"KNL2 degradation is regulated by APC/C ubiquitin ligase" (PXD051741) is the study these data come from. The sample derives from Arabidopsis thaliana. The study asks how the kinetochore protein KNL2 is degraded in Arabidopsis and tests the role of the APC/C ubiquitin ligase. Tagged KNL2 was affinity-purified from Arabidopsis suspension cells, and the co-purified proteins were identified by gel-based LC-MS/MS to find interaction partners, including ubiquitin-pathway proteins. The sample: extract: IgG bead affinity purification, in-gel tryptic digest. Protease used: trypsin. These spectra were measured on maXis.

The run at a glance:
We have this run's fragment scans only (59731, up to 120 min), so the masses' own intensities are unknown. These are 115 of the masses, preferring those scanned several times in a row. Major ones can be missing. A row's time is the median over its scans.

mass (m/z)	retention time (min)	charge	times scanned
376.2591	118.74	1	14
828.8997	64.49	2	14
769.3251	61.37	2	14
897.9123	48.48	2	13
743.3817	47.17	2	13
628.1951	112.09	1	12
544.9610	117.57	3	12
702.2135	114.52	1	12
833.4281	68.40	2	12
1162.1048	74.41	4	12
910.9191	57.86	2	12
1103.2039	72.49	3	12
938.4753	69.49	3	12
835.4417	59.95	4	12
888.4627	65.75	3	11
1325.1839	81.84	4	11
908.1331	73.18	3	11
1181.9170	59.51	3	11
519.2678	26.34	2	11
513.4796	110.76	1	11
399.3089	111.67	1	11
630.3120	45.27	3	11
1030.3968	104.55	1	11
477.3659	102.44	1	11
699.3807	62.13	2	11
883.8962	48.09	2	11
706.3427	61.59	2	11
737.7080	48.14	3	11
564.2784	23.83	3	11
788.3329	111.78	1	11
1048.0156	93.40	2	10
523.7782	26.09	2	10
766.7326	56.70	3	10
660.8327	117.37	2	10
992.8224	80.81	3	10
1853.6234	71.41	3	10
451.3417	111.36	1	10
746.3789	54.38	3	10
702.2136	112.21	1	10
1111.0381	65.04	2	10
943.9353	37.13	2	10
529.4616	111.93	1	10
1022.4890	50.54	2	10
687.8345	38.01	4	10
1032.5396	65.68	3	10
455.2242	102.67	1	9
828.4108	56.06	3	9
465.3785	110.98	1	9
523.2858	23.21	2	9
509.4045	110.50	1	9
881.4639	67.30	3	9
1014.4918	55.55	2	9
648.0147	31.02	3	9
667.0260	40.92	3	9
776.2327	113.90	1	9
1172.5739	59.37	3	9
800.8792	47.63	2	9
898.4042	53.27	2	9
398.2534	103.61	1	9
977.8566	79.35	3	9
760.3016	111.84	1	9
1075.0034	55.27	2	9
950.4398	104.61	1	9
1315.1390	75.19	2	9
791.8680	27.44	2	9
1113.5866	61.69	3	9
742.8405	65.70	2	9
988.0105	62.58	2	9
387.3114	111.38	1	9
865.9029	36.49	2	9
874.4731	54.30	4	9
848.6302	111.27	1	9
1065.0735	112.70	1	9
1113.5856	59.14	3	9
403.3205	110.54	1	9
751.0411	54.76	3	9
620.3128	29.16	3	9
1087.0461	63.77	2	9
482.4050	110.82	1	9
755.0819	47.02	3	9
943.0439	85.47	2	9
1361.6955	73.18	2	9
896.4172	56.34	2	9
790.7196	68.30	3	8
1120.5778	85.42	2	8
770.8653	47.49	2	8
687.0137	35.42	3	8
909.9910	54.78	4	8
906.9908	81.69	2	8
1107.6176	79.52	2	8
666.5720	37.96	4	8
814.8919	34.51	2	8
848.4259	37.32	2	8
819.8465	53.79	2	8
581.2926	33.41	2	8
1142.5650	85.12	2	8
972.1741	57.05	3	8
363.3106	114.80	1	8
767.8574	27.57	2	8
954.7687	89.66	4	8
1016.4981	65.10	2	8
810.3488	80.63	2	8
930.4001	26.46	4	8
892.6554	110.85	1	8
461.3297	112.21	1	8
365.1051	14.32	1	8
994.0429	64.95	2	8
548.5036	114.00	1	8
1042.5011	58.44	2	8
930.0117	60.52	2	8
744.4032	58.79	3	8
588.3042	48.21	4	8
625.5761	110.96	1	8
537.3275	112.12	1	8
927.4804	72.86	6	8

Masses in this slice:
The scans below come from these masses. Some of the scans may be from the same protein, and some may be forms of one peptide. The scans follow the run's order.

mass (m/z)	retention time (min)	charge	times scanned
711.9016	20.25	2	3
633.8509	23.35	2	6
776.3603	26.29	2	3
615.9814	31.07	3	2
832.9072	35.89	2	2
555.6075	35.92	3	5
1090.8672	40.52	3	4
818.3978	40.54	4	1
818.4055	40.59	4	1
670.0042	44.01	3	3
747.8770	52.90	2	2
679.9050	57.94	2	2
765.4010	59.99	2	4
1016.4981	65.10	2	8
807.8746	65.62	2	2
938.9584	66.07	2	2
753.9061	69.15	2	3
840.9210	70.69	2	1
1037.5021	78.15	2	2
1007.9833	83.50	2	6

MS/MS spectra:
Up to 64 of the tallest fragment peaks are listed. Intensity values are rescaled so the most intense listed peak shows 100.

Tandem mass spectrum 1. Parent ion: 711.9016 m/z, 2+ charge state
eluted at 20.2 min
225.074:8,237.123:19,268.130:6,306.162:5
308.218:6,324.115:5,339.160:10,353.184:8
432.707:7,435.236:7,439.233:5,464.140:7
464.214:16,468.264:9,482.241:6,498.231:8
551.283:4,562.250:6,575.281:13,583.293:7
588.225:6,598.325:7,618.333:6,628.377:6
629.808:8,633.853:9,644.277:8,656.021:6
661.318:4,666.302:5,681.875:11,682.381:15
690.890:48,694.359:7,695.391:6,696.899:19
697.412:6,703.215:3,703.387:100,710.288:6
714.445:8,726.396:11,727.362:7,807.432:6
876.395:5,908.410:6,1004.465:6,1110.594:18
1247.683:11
Candidate: RRPSLSPPPPYR (90%)
Protein: Serrate RNA effector molecule (SE, Q9ZVD0)
Ions assigned: y3 (435.236), y11++ (633.853), b6 (697.412), parent-NH3++ (703.387), y6 (726.396), y10 (1110.594)

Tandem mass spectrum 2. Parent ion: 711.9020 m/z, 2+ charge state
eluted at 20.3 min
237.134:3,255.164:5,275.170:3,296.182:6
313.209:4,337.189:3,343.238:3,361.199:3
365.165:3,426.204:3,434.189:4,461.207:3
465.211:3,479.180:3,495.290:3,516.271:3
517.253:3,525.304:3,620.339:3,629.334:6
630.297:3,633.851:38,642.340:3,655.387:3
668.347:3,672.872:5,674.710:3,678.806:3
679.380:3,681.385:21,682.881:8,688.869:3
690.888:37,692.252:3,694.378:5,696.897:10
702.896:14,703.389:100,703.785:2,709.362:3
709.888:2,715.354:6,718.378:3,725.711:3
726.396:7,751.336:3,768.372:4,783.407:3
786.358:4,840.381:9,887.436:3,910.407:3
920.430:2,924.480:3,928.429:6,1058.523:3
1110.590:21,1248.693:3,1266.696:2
The same precursor as scan 1 and at about the same time. The peaks in common include that scan's y6, y10 and y11++.
Candidate: RRPSLSPPPPYR (90%)
Protein: Serrate RNA effector molecule (SE, Q9ZVD0)
Ions assigned: b2-NH3 (296.182), b2 (313.209), y5 (629.334), y11++ (633.851), parent-H2O++ (702.896), parent-NH3++ (703.389), y6-NH3 (709.362), y6 (726.396), y10 (1110.590), b11 (1248.693), y11 (1266.696)

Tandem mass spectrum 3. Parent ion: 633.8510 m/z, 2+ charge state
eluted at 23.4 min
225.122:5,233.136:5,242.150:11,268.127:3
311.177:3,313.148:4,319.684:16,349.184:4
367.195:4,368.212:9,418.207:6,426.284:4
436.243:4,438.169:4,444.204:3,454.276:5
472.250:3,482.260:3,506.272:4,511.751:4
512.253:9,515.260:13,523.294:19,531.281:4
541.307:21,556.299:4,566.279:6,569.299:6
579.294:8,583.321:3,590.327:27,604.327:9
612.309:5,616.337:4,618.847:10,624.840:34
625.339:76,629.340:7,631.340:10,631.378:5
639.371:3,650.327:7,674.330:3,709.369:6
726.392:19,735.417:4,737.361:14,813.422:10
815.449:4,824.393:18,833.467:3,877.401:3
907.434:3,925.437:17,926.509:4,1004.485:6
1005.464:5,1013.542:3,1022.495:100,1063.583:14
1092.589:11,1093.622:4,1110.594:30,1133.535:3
Relative to scan 1, this peptide measures about 156.10 Da lighter. Shared peaks include that scan's y6 and y10. Moved by the same mass: that scan's b6 to 541.307 (b5 here).
Candidate: RPSLSPPPPYR (99%)
Protein: Serrate RNA effector molecule (SE, Q9ZVD0)
Ions assigned: b6++ (319.684), b7++ (368.212), y3-NH3 (418.207), a4 (426.284), b4 (454.276), internal PSLSP (482.260), y4-NH3 (515.260), b5-H2O (523.294), b5 (541.307), y5-NH3 (612.309), parent-H2O++ (624.840), parent-NH3++ (625.339), y5 (629.340), y6-NH3 (709.369), y6 (726.392), b7 (735.417), y7 (813.422), y8 (926.509), y9 (1013.542), b10 (1092.589), y10 (1110.594)
Probable co-eluting peptide: IQPTSSAMVSSR (2+), giving b2 (242.150), y3 (349.184), y5 (579.294), y6 (650.327), y7 (737.361), y8 (824.393), y9 (925.437), y10 (1022.495)

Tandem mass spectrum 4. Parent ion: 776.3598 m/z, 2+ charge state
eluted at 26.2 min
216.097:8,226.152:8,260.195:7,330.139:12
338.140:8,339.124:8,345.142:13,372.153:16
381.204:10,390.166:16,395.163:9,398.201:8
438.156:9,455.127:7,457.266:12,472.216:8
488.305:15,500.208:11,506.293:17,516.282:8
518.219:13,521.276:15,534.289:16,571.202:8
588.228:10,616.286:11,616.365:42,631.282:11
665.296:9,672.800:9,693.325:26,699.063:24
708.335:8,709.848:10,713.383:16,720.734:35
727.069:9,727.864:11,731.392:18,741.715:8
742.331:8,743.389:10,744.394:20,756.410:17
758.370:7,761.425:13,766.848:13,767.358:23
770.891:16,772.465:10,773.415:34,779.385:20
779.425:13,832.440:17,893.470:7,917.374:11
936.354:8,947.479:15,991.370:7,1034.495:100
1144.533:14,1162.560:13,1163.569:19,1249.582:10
Candidate: TSNSQSDTDGADIIK (99%)
Protein: Protein kinase and PP2C-like domain-containing protein (At2g40860/At2g40870, Q940A2)
Ions assigned: y2 (260.195), internal NSQ (330.139), internal TDGA (345.142), b4-H2O (372.153), b4 (390.166), y4 (488.305), b5-H2O (500.208), b5 (518.219), b6-NH3 (588.228), y12-H2O++ (616.286), y6 (616.365), y7-H2O (713.383), y7 (731.392), parent-H2O++ (767.358), y8 (832.440), b9 (936.354), y9 (947.479), y10 (1034.495), y11-H2O (1144.533), y11 (1162.560), y12 (1249.582)

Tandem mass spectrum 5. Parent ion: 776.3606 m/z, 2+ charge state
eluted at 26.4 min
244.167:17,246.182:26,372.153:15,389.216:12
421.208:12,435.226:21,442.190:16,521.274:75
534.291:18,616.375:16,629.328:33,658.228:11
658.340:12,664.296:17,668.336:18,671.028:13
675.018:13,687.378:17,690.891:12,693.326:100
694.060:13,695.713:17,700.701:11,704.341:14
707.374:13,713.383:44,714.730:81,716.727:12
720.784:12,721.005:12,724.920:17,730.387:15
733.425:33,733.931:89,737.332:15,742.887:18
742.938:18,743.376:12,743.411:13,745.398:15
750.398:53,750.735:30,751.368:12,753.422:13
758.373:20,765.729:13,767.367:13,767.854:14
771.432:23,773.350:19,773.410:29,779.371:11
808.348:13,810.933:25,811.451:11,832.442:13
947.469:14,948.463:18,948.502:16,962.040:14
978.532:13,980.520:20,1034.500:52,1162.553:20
Same precursor as scan 4 and at about the same time. Recurring here: scan 4's y8, y9, y10 and y11.
Candidate: TSNSQSDTDGADIIK (90%)
Protein: Protein kinase and PP2C-like domain-containing protein (At2g40860/At2g40870, Q940A2)
Ions assigned: b4-H2O (372.153), y7-H2O (713.383), parent-NH3++ (767.854), y8 (832.442), y9 (947.469), y10 (1034.500), y11 (1162.553)

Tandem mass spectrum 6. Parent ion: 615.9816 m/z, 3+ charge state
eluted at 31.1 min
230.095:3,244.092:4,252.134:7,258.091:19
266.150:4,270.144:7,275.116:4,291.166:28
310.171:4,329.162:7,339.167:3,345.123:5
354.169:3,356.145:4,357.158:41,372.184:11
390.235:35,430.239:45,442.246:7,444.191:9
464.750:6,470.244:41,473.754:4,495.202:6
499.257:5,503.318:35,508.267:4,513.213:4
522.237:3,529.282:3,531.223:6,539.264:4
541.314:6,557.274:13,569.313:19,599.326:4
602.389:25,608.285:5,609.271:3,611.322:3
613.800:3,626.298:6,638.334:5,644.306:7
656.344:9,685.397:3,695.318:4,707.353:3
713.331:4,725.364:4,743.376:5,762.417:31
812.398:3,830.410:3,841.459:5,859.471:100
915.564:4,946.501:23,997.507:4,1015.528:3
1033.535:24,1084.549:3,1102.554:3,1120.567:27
Candidate: ANKQSVGVGSSGESKPEGK (90%)
Protein: PRLI-interacting factor A (At5g19900, A0A384LM88)
Ions assigned: y4 (430.239), b4 (442.246), b10++ (464.750), b11-H2O++ (499.257), b11++ (508.267), b5 (529.282), b6-NH3 (611.322), b9 (841.459), b11 (1015.528)

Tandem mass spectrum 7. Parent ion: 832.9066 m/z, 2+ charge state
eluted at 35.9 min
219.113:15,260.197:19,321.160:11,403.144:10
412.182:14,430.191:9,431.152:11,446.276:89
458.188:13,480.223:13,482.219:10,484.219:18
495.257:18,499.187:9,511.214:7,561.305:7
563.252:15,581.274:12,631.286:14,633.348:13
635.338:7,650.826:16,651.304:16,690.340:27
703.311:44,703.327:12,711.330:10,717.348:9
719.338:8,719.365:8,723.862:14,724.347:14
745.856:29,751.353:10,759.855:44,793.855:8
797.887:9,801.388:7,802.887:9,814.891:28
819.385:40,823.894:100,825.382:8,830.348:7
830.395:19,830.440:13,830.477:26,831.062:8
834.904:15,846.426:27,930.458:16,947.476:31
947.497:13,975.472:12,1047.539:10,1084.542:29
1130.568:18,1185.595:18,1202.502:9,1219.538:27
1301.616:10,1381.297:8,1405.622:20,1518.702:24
Candidate: AFFNTHKEEDWLK (99%)
Protein: Serrate RNA effector molecule (SE, Q9ZVD0)
Ions assigned: b2 (219.113), y2 (260.197), y3 (446.276), b4 (480.223), y4 (561.305), b5-H2O (563.252), b5 (581.274), y5 (690.340), b11++ (703.311), y11++ (723.862), b12-NH3++ (751.353), b12++ (759.855), y6-H2O (801.388), y6 (819.385), parent-H2O++ (823.894), b7 (846.426), y7-NH3 (930.458), y7 (947.476), b8 (975.472), y8 (1084.542), y9 (1185.595), b10-NH3 (1202.502), b10 (1219.538), b11 (1405.622), b12 (1518.702)

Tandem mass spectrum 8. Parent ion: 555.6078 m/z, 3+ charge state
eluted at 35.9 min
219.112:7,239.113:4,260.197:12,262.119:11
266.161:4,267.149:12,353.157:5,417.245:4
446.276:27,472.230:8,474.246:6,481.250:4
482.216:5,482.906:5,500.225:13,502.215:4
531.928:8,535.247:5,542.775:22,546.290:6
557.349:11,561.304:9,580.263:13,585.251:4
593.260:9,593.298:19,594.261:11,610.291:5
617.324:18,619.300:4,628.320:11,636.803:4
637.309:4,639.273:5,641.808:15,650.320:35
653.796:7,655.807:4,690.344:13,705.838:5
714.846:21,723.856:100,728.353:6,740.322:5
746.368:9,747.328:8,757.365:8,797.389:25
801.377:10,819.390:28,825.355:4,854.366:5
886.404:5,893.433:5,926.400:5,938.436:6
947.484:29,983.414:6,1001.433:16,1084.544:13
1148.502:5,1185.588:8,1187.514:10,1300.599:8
Same neutral mass as scan 7, in a different charge state and at about the same time. The peaks in common include scan 7's y3, y4, y5, y6, y7, y8, y9 and y11++.
Candidate: AFFNTHKEEDWLK (99%)
Protein: Serrate RNA effector molecule (SE, Q9ZVD0)
Ions assigned: b2 (219.112), internal TH (239.113), y2 (260.197), internal FN (262.119), internal HK (266.161), internal NTH (353.157), y3 (446.276), y7++ (474.246), internal NTHK (481.250), y11+++ (482.906), internal FNTH (500.225), internal KEED (502.215), y12+++ (531.928), y8++ (542.775), y4 (561.304), y9++ (593.298), y10-NH3++ (641.808), y10++ (650.320), y5 (690.344), y11-H2O++ (714.846), y11++ (723.856), y12++ (797.389), y6-H2O (801.377), y6 (819.390), y7 (947.484), y8 (1084.544), y9 (1185.588)

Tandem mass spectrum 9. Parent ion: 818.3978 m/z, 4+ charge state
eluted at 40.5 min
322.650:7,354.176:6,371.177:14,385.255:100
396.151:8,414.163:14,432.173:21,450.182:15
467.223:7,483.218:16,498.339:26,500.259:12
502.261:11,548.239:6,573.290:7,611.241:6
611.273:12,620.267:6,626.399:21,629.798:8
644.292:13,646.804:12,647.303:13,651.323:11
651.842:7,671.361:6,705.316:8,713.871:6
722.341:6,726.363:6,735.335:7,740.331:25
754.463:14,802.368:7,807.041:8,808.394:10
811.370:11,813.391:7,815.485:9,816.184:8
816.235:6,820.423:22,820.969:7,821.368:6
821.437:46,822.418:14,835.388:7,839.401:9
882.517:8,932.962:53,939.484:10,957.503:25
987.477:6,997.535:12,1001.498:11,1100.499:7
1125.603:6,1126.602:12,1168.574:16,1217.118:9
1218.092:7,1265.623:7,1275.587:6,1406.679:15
Candidate: STSSSPPPPPPSSSLPQQEQEQDQQQLPLR (90%)
Protein: Serrate RNA effector molecule (SE, Q9ZVD0)
Ions assigned: internal PQQ (354.176), y3 (385.255), b5-H2O (432.173), b5 (450.182), internal PQQE (483.218), y4 (498.339), y5 (626.399), b7 (644.292), y6 (754.463), y7 (882.517), y15++ (932.962), y8 (997.535), y9 (1125.603), y20++ (1168.574), y21++ (1217.118), y22++ (1265.623), b14-H2O (1275.587), b15 (1406.679)

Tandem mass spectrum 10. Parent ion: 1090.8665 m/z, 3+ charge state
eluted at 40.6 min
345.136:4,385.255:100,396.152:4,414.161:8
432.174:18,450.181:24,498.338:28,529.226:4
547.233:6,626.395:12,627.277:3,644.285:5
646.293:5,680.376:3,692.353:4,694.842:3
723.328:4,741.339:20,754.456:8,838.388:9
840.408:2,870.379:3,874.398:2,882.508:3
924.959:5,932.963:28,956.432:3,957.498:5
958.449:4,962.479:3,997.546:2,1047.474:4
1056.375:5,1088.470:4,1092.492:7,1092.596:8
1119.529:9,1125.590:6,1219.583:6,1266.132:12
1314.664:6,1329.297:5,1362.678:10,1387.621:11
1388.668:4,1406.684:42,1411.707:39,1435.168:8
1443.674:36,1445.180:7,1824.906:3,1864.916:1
Same neutral mass as scan 9, in a different charge state and at about the same time. The peaks in common include that scan's y3, y4, y5, y6, y7, y8, y9 and y15++.
Candidate: STSSSPPPPPPSSSLPQQEQEQDQQQLPLR (90%)
Protein: Serrate RNA effector molecule (SE, Q9ZVD0)
Ions assigned: b4-H2O (345.136), y3 (385.255), b5-H2O (432.174), b5 (450.181), y4 (498.338), b6-H2O (529.226), b6 (547.233), y5 (626.395), b7 (644.285), b8-H2O (723.328), b8 (741.339), y6 (754.456), b9 (838.388), y7 (882.508), y15++ (932.963), y8 (997.546), b12 (1119.529), y9 (1125.590), y24++ (1362.678), b15-H2O (1388.668), b15 (1406.684), y15 (1864.916)

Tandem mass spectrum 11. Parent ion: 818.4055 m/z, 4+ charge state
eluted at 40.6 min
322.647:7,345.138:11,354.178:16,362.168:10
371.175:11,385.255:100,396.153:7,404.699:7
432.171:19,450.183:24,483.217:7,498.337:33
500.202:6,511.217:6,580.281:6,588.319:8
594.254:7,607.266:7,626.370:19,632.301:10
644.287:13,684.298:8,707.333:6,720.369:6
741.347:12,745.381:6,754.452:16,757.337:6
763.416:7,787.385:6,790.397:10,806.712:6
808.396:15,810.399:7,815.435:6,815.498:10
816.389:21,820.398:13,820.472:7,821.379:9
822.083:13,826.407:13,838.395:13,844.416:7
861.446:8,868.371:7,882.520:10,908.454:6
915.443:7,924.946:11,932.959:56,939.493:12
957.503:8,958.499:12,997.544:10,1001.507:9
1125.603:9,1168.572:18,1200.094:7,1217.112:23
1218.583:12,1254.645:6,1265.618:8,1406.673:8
Same neutral mass as scan 10, at another charge and at about the same time. The peaks in common include that scan's b15, y3, y4, y6, y7, y8, y9 and y15++.
Candidate: STSSSPPPPPPSSSLPQQEQEQDQQQLPLR (90%)
Protein: Serrate RNA effector molecule (SE, Q9ZVD0)
Ions assigned: b4-H2O (345.138), internal PQQ (354.178), y3 (385.255), b5-H2O (432.171), b5 (450.183), internal PQQE (483.217), y4 (498.337), b7 (644.287), b8 (741.347), y6 (754.452), a9 (810.399), y13++ (820.398), b9 (838.395), y7 (882.520), y15++ (932.959), y8 (997.544), y9 (1125.603), y20++ (1168.572), y21++ (1217.112), y10 (1254.645), y22++ (1265.618), b15 (1406.673)

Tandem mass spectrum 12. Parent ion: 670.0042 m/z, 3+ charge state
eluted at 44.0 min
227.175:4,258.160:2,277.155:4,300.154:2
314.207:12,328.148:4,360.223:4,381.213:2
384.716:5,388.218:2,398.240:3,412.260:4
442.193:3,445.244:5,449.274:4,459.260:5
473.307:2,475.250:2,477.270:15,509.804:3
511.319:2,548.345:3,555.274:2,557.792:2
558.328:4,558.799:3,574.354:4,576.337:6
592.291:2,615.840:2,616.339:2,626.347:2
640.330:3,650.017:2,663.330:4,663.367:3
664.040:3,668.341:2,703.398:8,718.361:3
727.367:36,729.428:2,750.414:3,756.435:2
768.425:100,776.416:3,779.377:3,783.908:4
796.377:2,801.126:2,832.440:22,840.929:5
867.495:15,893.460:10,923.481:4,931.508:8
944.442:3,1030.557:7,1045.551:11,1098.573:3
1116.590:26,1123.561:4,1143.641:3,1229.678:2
Candidate: [Acetyl]-ADVNLPPSDSVDNRLPEK (60%)
Protein: Serrate RNA effector molecule (SE, Q9ZVD0), if the peptide is right
Ions assigned: a3 (300.154), b3 (328.148), b4 (442.193), b5 (555.274), y13-H2O++ (718.361), y13++ (727.367), y6 (756.435), y14++ (783.908), y15++ (840.929)

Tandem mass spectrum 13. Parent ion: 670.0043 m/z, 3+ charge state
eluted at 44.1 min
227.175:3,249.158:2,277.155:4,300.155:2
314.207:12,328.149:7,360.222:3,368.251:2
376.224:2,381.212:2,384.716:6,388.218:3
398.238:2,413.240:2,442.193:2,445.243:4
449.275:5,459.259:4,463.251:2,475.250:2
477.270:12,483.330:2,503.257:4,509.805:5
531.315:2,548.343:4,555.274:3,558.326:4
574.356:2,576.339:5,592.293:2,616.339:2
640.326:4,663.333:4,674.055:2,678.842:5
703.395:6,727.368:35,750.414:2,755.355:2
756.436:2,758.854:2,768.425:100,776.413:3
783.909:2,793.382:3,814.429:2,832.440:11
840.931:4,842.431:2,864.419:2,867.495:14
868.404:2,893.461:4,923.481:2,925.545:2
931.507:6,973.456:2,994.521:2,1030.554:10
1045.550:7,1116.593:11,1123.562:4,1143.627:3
Candidate: [Acetyl]-ADVNLPPSDSVDNRLPEK (90%)
Protein: Serrate RNA effector molecule (SE, Q9ZVD0)
Ions assigned: a3 (300.155), b3 (328.149), b4 (442.193), b5 (555.274), y12++ (678.842), y13++ (727.368), y6 (756.436), y14++ (783.909), y15++ (840.931)

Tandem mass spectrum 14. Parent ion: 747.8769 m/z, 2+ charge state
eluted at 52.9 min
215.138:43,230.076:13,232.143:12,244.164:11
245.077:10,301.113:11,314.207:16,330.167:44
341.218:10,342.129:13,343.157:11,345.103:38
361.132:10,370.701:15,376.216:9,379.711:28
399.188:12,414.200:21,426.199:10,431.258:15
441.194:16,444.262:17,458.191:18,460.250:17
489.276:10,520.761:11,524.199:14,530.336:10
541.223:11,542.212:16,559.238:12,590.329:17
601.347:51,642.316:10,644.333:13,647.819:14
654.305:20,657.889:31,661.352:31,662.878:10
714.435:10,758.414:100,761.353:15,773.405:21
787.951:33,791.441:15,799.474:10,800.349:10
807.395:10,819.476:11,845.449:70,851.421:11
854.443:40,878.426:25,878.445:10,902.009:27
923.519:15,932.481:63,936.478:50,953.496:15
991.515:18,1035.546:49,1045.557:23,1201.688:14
Candidate: GSESVVYEAILDGR (90%)
Protein: Protein kinase and PP2C-like domain-containing protein (At2g40860/At2g40870, Q940A2)
Ions assigned: y2 (232.143), b4 (361.132), y4 (460.250), y7 (773.405), y8 (936.478), y9 (1035.546)

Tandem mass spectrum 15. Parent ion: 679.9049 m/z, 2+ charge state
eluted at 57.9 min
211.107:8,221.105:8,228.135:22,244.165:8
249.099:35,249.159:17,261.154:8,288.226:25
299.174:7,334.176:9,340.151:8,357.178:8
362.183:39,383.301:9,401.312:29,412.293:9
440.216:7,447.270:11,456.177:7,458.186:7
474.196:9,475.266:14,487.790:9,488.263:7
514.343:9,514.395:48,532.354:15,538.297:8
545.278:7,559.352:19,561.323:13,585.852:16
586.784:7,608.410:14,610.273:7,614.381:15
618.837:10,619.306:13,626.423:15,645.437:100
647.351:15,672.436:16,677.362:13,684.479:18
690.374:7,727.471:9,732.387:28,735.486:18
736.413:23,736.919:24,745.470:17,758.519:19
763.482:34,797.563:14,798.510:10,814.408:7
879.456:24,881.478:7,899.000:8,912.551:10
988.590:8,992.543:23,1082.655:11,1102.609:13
Candidate: YLGLNALSIVAPK (90%)
Protein: AP-3 complex subunit delta (DELTA-ADR, Q9C744)
Ions assigned: y2 (244.165), a2 (249.159), b3 (334.176), y6 (614.381), y7 (727.471), y8 (798.510), y9 (912.551), y11 (1082.655)

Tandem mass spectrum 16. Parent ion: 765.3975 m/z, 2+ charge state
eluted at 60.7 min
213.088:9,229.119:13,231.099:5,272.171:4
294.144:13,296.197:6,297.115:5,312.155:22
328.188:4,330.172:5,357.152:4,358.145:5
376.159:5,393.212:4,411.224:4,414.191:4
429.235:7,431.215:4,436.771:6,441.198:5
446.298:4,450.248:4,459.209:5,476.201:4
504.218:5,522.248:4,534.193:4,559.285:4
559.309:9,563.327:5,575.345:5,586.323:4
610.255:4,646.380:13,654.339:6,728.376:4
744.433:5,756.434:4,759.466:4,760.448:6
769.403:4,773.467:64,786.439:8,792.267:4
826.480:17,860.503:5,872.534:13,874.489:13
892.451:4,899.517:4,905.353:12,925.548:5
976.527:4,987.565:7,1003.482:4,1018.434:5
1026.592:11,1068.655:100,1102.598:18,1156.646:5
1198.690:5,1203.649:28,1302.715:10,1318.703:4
Candidate: NPYETVEALLQPR (90%)
Protein: AP-3 complex subunit delta (DELTA-ADR, Q9C744)
Ions assigned: y2 (272.171), b3-H2O (357.152), b3-NH3 (358.145), b4 (504.218), y7 (826.480), y8 (925.548), y9 (1026.592), y11 (1318.703)

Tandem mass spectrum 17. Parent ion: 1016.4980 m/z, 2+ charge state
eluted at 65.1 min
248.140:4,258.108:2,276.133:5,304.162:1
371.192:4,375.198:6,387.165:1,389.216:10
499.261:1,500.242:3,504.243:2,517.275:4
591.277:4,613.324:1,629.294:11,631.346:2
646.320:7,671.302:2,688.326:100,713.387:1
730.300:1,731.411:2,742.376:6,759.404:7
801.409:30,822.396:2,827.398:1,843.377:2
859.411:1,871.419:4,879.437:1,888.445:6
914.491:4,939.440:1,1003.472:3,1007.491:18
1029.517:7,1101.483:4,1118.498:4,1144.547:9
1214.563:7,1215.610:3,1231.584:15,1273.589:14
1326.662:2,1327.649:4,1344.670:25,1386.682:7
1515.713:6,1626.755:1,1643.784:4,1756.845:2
Candidate: QFIQELEDDILPSEAER (99%)
Protein: Serrate RNA effector molecule (SE, Q9ZVD0)
Ions assigned: a2 (248.140), internal QE (258.108), b2 (276.133), y2 (304.162), internal IQE (371.192), y3 (375.198), b3 (389.216), b4-H2O (499.261), b4-NH3 (500.242), y4 (504.243), b4 (517.275), y5 (591.277), b5-NH3 (629.294), b5 (646.320), y6-NH3 (671.302), y6 (688.326), a6 (731.411), b6-NH3 (742.376), b6 (759.404), y7 (801.409), y14++ (822.396), b7-NH3 (871.419), b7 (888.445), y8 (914.491), b8 (1003.472), parent-H2O++ (1007.491), y9 (1029.517), b9-NH3 (1101.483), b9 (1118.498), y10 (1144.547), b10-NH3 (1214.563), b10 (1231.584), y11 (1273.589), b11-H2O (1326.662), b11-NH3 (1327.649), b11 (1344.670), y12 (1386.682), y13 (1515.713), y14-NH3 (1626.755), y14 (1643.784), y15 (1756.845)

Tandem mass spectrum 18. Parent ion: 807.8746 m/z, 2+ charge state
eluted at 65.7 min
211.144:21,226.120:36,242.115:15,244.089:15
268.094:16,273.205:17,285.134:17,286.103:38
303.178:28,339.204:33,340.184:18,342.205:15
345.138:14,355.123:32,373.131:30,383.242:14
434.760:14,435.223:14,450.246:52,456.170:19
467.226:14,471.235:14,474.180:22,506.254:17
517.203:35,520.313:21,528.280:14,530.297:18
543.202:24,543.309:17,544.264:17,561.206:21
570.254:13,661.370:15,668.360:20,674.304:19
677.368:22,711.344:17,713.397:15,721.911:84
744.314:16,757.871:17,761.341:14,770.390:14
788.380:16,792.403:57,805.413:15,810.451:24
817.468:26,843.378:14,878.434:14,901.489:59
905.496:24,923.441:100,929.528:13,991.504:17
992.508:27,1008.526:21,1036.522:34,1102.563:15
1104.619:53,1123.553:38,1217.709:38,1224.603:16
Candidate: [Acetyl]-SSSSTSIMDNLFQR (99%)
Protein: AP-3 complex subunit delta (DELTA-ADR, Q9C744)
Ions assigned: b3-H2O (286.103), y2 (303.178), b4-H2O (373.131), y3 (450.246), b5-H2O (474.180), b7-H2O (674.304), y5 (677.368), y6 (792.403), y7 (923.441), y8 (1036.522), y9 (1123.553), y10 (1224.603)

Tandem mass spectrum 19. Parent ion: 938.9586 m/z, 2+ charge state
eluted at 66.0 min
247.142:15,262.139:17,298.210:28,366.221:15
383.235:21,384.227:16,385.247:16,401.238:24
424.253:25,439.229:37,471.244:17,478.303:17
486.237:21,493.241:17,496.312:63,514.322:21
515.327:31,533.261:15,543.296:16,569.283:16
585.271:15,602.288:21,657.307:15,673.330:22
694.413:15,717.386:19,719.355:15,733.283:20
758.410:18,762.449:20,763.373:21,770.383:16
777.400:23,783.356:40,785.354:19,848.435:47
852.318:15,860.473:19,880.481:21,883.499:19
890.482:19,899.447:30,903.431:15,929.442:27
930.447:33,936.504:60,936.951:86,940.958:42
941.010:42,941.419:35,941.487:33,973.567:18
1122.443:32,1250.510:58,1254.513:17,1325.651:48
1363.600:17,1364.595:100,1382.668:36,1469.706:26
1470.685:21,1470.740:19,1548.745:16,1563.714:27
Candidate: SLLSLIQNC[Carbamidomethyl]WESDPSK (90%)
Protein: Protein kinase and PP2C-like domain-containing protein (At2g40860/At2g40870, Q940A2)
Ions assigned: b4-H2O (383.235), b4 (401.238), b5-H2O (496.312), b5 (514.322), y5 (533.261), parent-NH3++ (930.447), y9 (1122.443), y10 (1250.510), y11 (1363.600), y13 (1563.714)

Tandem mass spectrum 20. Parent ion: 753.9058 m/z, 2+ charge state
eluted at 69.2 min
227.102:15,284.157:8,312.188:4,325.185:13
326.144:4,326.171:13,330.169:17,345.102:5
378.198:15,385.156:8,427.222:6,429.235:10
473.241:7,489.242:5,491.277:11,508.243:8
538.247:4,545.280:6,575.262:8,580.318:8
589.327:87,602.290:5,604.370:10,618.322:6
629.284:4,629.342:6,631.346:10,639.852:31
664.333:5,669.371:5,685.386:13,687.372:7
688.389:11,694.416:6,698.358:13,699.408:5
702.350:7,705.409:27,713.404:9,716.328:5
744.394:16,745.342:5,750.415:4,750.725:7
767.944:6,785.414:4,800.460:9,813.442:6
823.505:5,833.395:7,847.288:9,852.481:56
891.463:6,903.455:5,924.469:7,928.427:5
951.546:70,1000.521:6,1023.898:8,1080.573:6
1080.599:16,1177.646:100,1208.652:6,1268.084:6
Candidate: DLTPEVFTLLGSSK (99%)
Protein: AP-3 complex subunit delta (DELTA-ADR, Q9C744)
Ions assigned: internal PE (227.102), internal PEV (326.171), b3 (330.169), y4 (378.198), b4 (427.222), internal PEVF (473.241), y5 (491.277), b5-H2O (538.247), y11-H2O++ (580.318), y11++ (589.327), y6 (604.370), y12-NH3++ (631.346), y12++ (639.852), internal PEVFTL (687.372), y7-NH3 (688.389), y7 (705.409), y8 (852.481), b8 (903.455), y9 (951.546), y10 (1080.599), y11 (1177.646)

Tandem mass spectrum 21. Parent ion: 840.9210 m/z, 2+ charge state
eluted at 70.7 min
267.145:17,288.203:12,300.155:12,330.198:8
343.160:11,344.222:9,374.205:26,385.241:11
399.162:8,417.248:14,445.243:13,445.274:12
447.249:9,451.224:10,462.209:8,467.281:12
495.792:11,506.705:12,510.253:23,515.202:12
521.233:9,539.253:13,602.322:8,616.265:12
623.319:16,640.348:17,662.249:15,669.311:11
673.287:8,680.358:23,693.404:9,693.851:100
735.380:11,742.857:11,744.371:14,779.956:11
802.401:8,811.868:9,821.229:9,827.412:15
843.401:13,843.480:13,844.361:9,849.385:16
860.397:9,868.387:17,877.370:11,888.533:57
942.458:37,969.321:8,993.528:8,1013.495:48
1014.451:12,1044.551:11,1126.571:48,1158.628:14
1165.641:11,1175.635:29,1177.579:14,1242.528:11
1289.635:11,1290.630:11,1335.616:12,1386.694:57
Candidate: FFPYLADFGLAEYK (99%)
Protein: Protein kinase and PP2C-like domain-containing protein (At2g40860/At2g40870, Q940A2)
Ions assigned: a2 (267.145), internal LAD (300.155), internal PYL (374.205), internal PYLA (445.243), y4 (510.253), y6 (680.358), y12++ (693.851), y8 (942.458), y9 (1013.495), y10 (1126.571), y11 (1289.635), y11 iso1 (1290.630), y12 (1386.694)

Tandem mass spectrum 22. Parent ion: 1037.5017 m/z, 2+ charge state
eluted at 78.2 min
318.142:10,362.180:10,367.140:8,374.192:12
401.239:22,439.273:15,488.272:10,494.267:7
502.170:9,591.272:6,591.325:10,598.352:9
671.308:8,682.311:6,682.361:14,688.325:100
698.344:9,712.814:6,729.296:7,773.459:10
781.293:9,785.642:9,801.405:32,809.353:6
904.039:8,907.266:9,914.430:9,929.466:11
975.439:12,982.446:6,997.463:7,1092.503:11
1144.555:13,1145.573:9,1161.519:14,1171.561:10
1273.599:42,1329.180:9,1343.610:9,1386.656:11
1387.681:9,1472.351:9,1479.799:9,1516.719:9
Candidate: [Acetyl]-QFIQELEDDILPSEAER (40%)
Protein: Serrate RNA effector molecule (SE, Q9ZVD0), if the peptide is right
Ions assigned: b2 (318.142), y5 (591.272), b5-NH3 (671.308), b5 (688.325), b6 (801.405), y10 (1144.555), b10 (1273.599), b11 (1386.656)

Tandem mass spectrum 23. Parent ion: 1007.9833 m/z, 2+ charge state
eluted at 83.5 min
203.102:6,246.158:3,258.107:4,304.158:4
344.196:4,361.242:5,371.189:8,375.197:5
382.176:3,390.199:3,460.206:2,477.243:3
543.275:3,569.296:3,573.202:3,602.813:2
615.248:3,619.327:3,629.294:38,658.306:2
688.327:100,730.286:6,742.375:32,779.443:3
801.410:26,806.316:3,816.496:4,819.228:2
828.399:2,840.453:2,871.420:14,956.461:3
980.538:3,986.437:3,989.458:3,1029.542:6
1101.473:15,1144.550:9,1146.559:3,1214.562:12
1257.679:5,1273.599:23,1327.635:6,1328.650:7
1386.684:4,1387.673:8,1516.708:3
Against scan 17, the neutral mass is about 17.03 Da lighter. The peaks in common include that scan's y2, y3, y6, y7, y10, y11 and y12. Moved by the same mass: that scan's b5 to 629.294, b6 to 742.375, b7 to 871.420, b8 to 986.437, b9 to 1101.473.
Candidate: [Gln->pyro-Glu]-QFIQELEDDILPSEAER (99%)
Protein: Serrate RNA effector molecule (SE, Q9ZVD0)
Ions assigned: internal QE (258.107), y2 (304.158), a3 (344.196), y3 (375.197), b5 (629.294), y6 (688.327), b6 (742.375), y7 (801.410), b7 (871.420), b8 (986.437), b9 (1101.473), y10 (1144.550), b10 (1214.562), y11 (1273.599), b11 (1327.635), y12 (1386.684)

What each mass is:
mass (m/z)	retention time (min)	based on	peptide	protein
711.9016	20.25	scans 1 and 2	RRPSLSPPPPYR	SE
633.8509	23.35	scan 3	RPSLSPPPPYR	SE
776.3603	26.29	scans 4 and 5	TSNSQSDTDGADIIK	At2g40860/At2g40870
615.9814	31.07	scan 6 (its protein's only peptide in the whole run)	ANKQSVGVGSSGESKPEGK	PRLI-interacting factor A (A0A384LM88) (rests on one peptide)
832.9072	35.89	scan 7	AFFNTHKEEDWLK	SE
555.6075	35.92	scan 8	AFFNTHKEEDWLK	SE
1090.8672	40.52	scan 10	STSSSPPPPPPSSSLPQQEQEQDQQQLPLR	SE
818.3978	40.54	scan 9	STSSSPPPPPPSSSLPQQEQEQDQQQLPLR	SE
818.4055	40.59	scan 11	STSSSPPPPPPSSSLPQQEQEQDQQQLPLR	SE
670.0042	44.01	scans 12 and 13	[Acetyl]-ADVNLPPSDSVDNRLPEK	SE
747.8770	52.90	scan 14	GSESVVYEAILDGR	At2g40860/At2g40870
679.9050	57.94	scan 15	YLGLNALSIVAPK	DELTA-ADR
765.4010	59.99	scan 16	NPYETVEALLQPR	DELTA-ADR
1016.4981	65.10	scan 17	QFIQELEDDILPSEAER	SE
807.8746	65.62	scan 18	[Acetyl]-SSSSTSIMDNLFQR	DELTA-ADR
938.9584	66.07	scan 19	SLLSLIQNC[Carbamidomethyl]WESDPSK	At2g40860/At2g40870
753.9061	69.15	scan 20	DLTPEVFTLLGSSK	DELTA-ADR
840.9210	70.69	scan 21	FFPYLADFGLAEYK	At2g40860/At2g40870
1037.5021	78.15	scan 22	[Acetyl]-QFIQELEDDILPSEAER (only a guess)	SE, if the peptide is right
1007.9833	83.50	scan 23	[Gln->pyro-Glu]-QFIQELEDDILPSEAER	SE

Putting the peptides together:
- Scans 1, 2, 3, 7, 8, 9, 10, 11, 13, 17 and 23: 6 peptides of Serrate RNA effector molecule (SE, Q9ZVD0). These scans cover residues 2-49, 87-98, 200-216 and 232-244 of its 720 residues. Scans 12 and 22 may belong here too.
- Scans 4, 5, 14, 19 and 21: 4 peptides of Protein kinase and PP2C-like domain-containing protein (At2g40860/At2g40870, Q940A2). These scans cover residues 39-52, 161-174, 285-300 and 330-344 of its 658 residues.
- Scans 15, 16, 18 and 20: 4 peptides of AP-3 complex subunit delta (DELTA-ADR, Q9C744). These scans cover residues 2-15, 146-159, 314-326 and 486-498 of its 869 residues.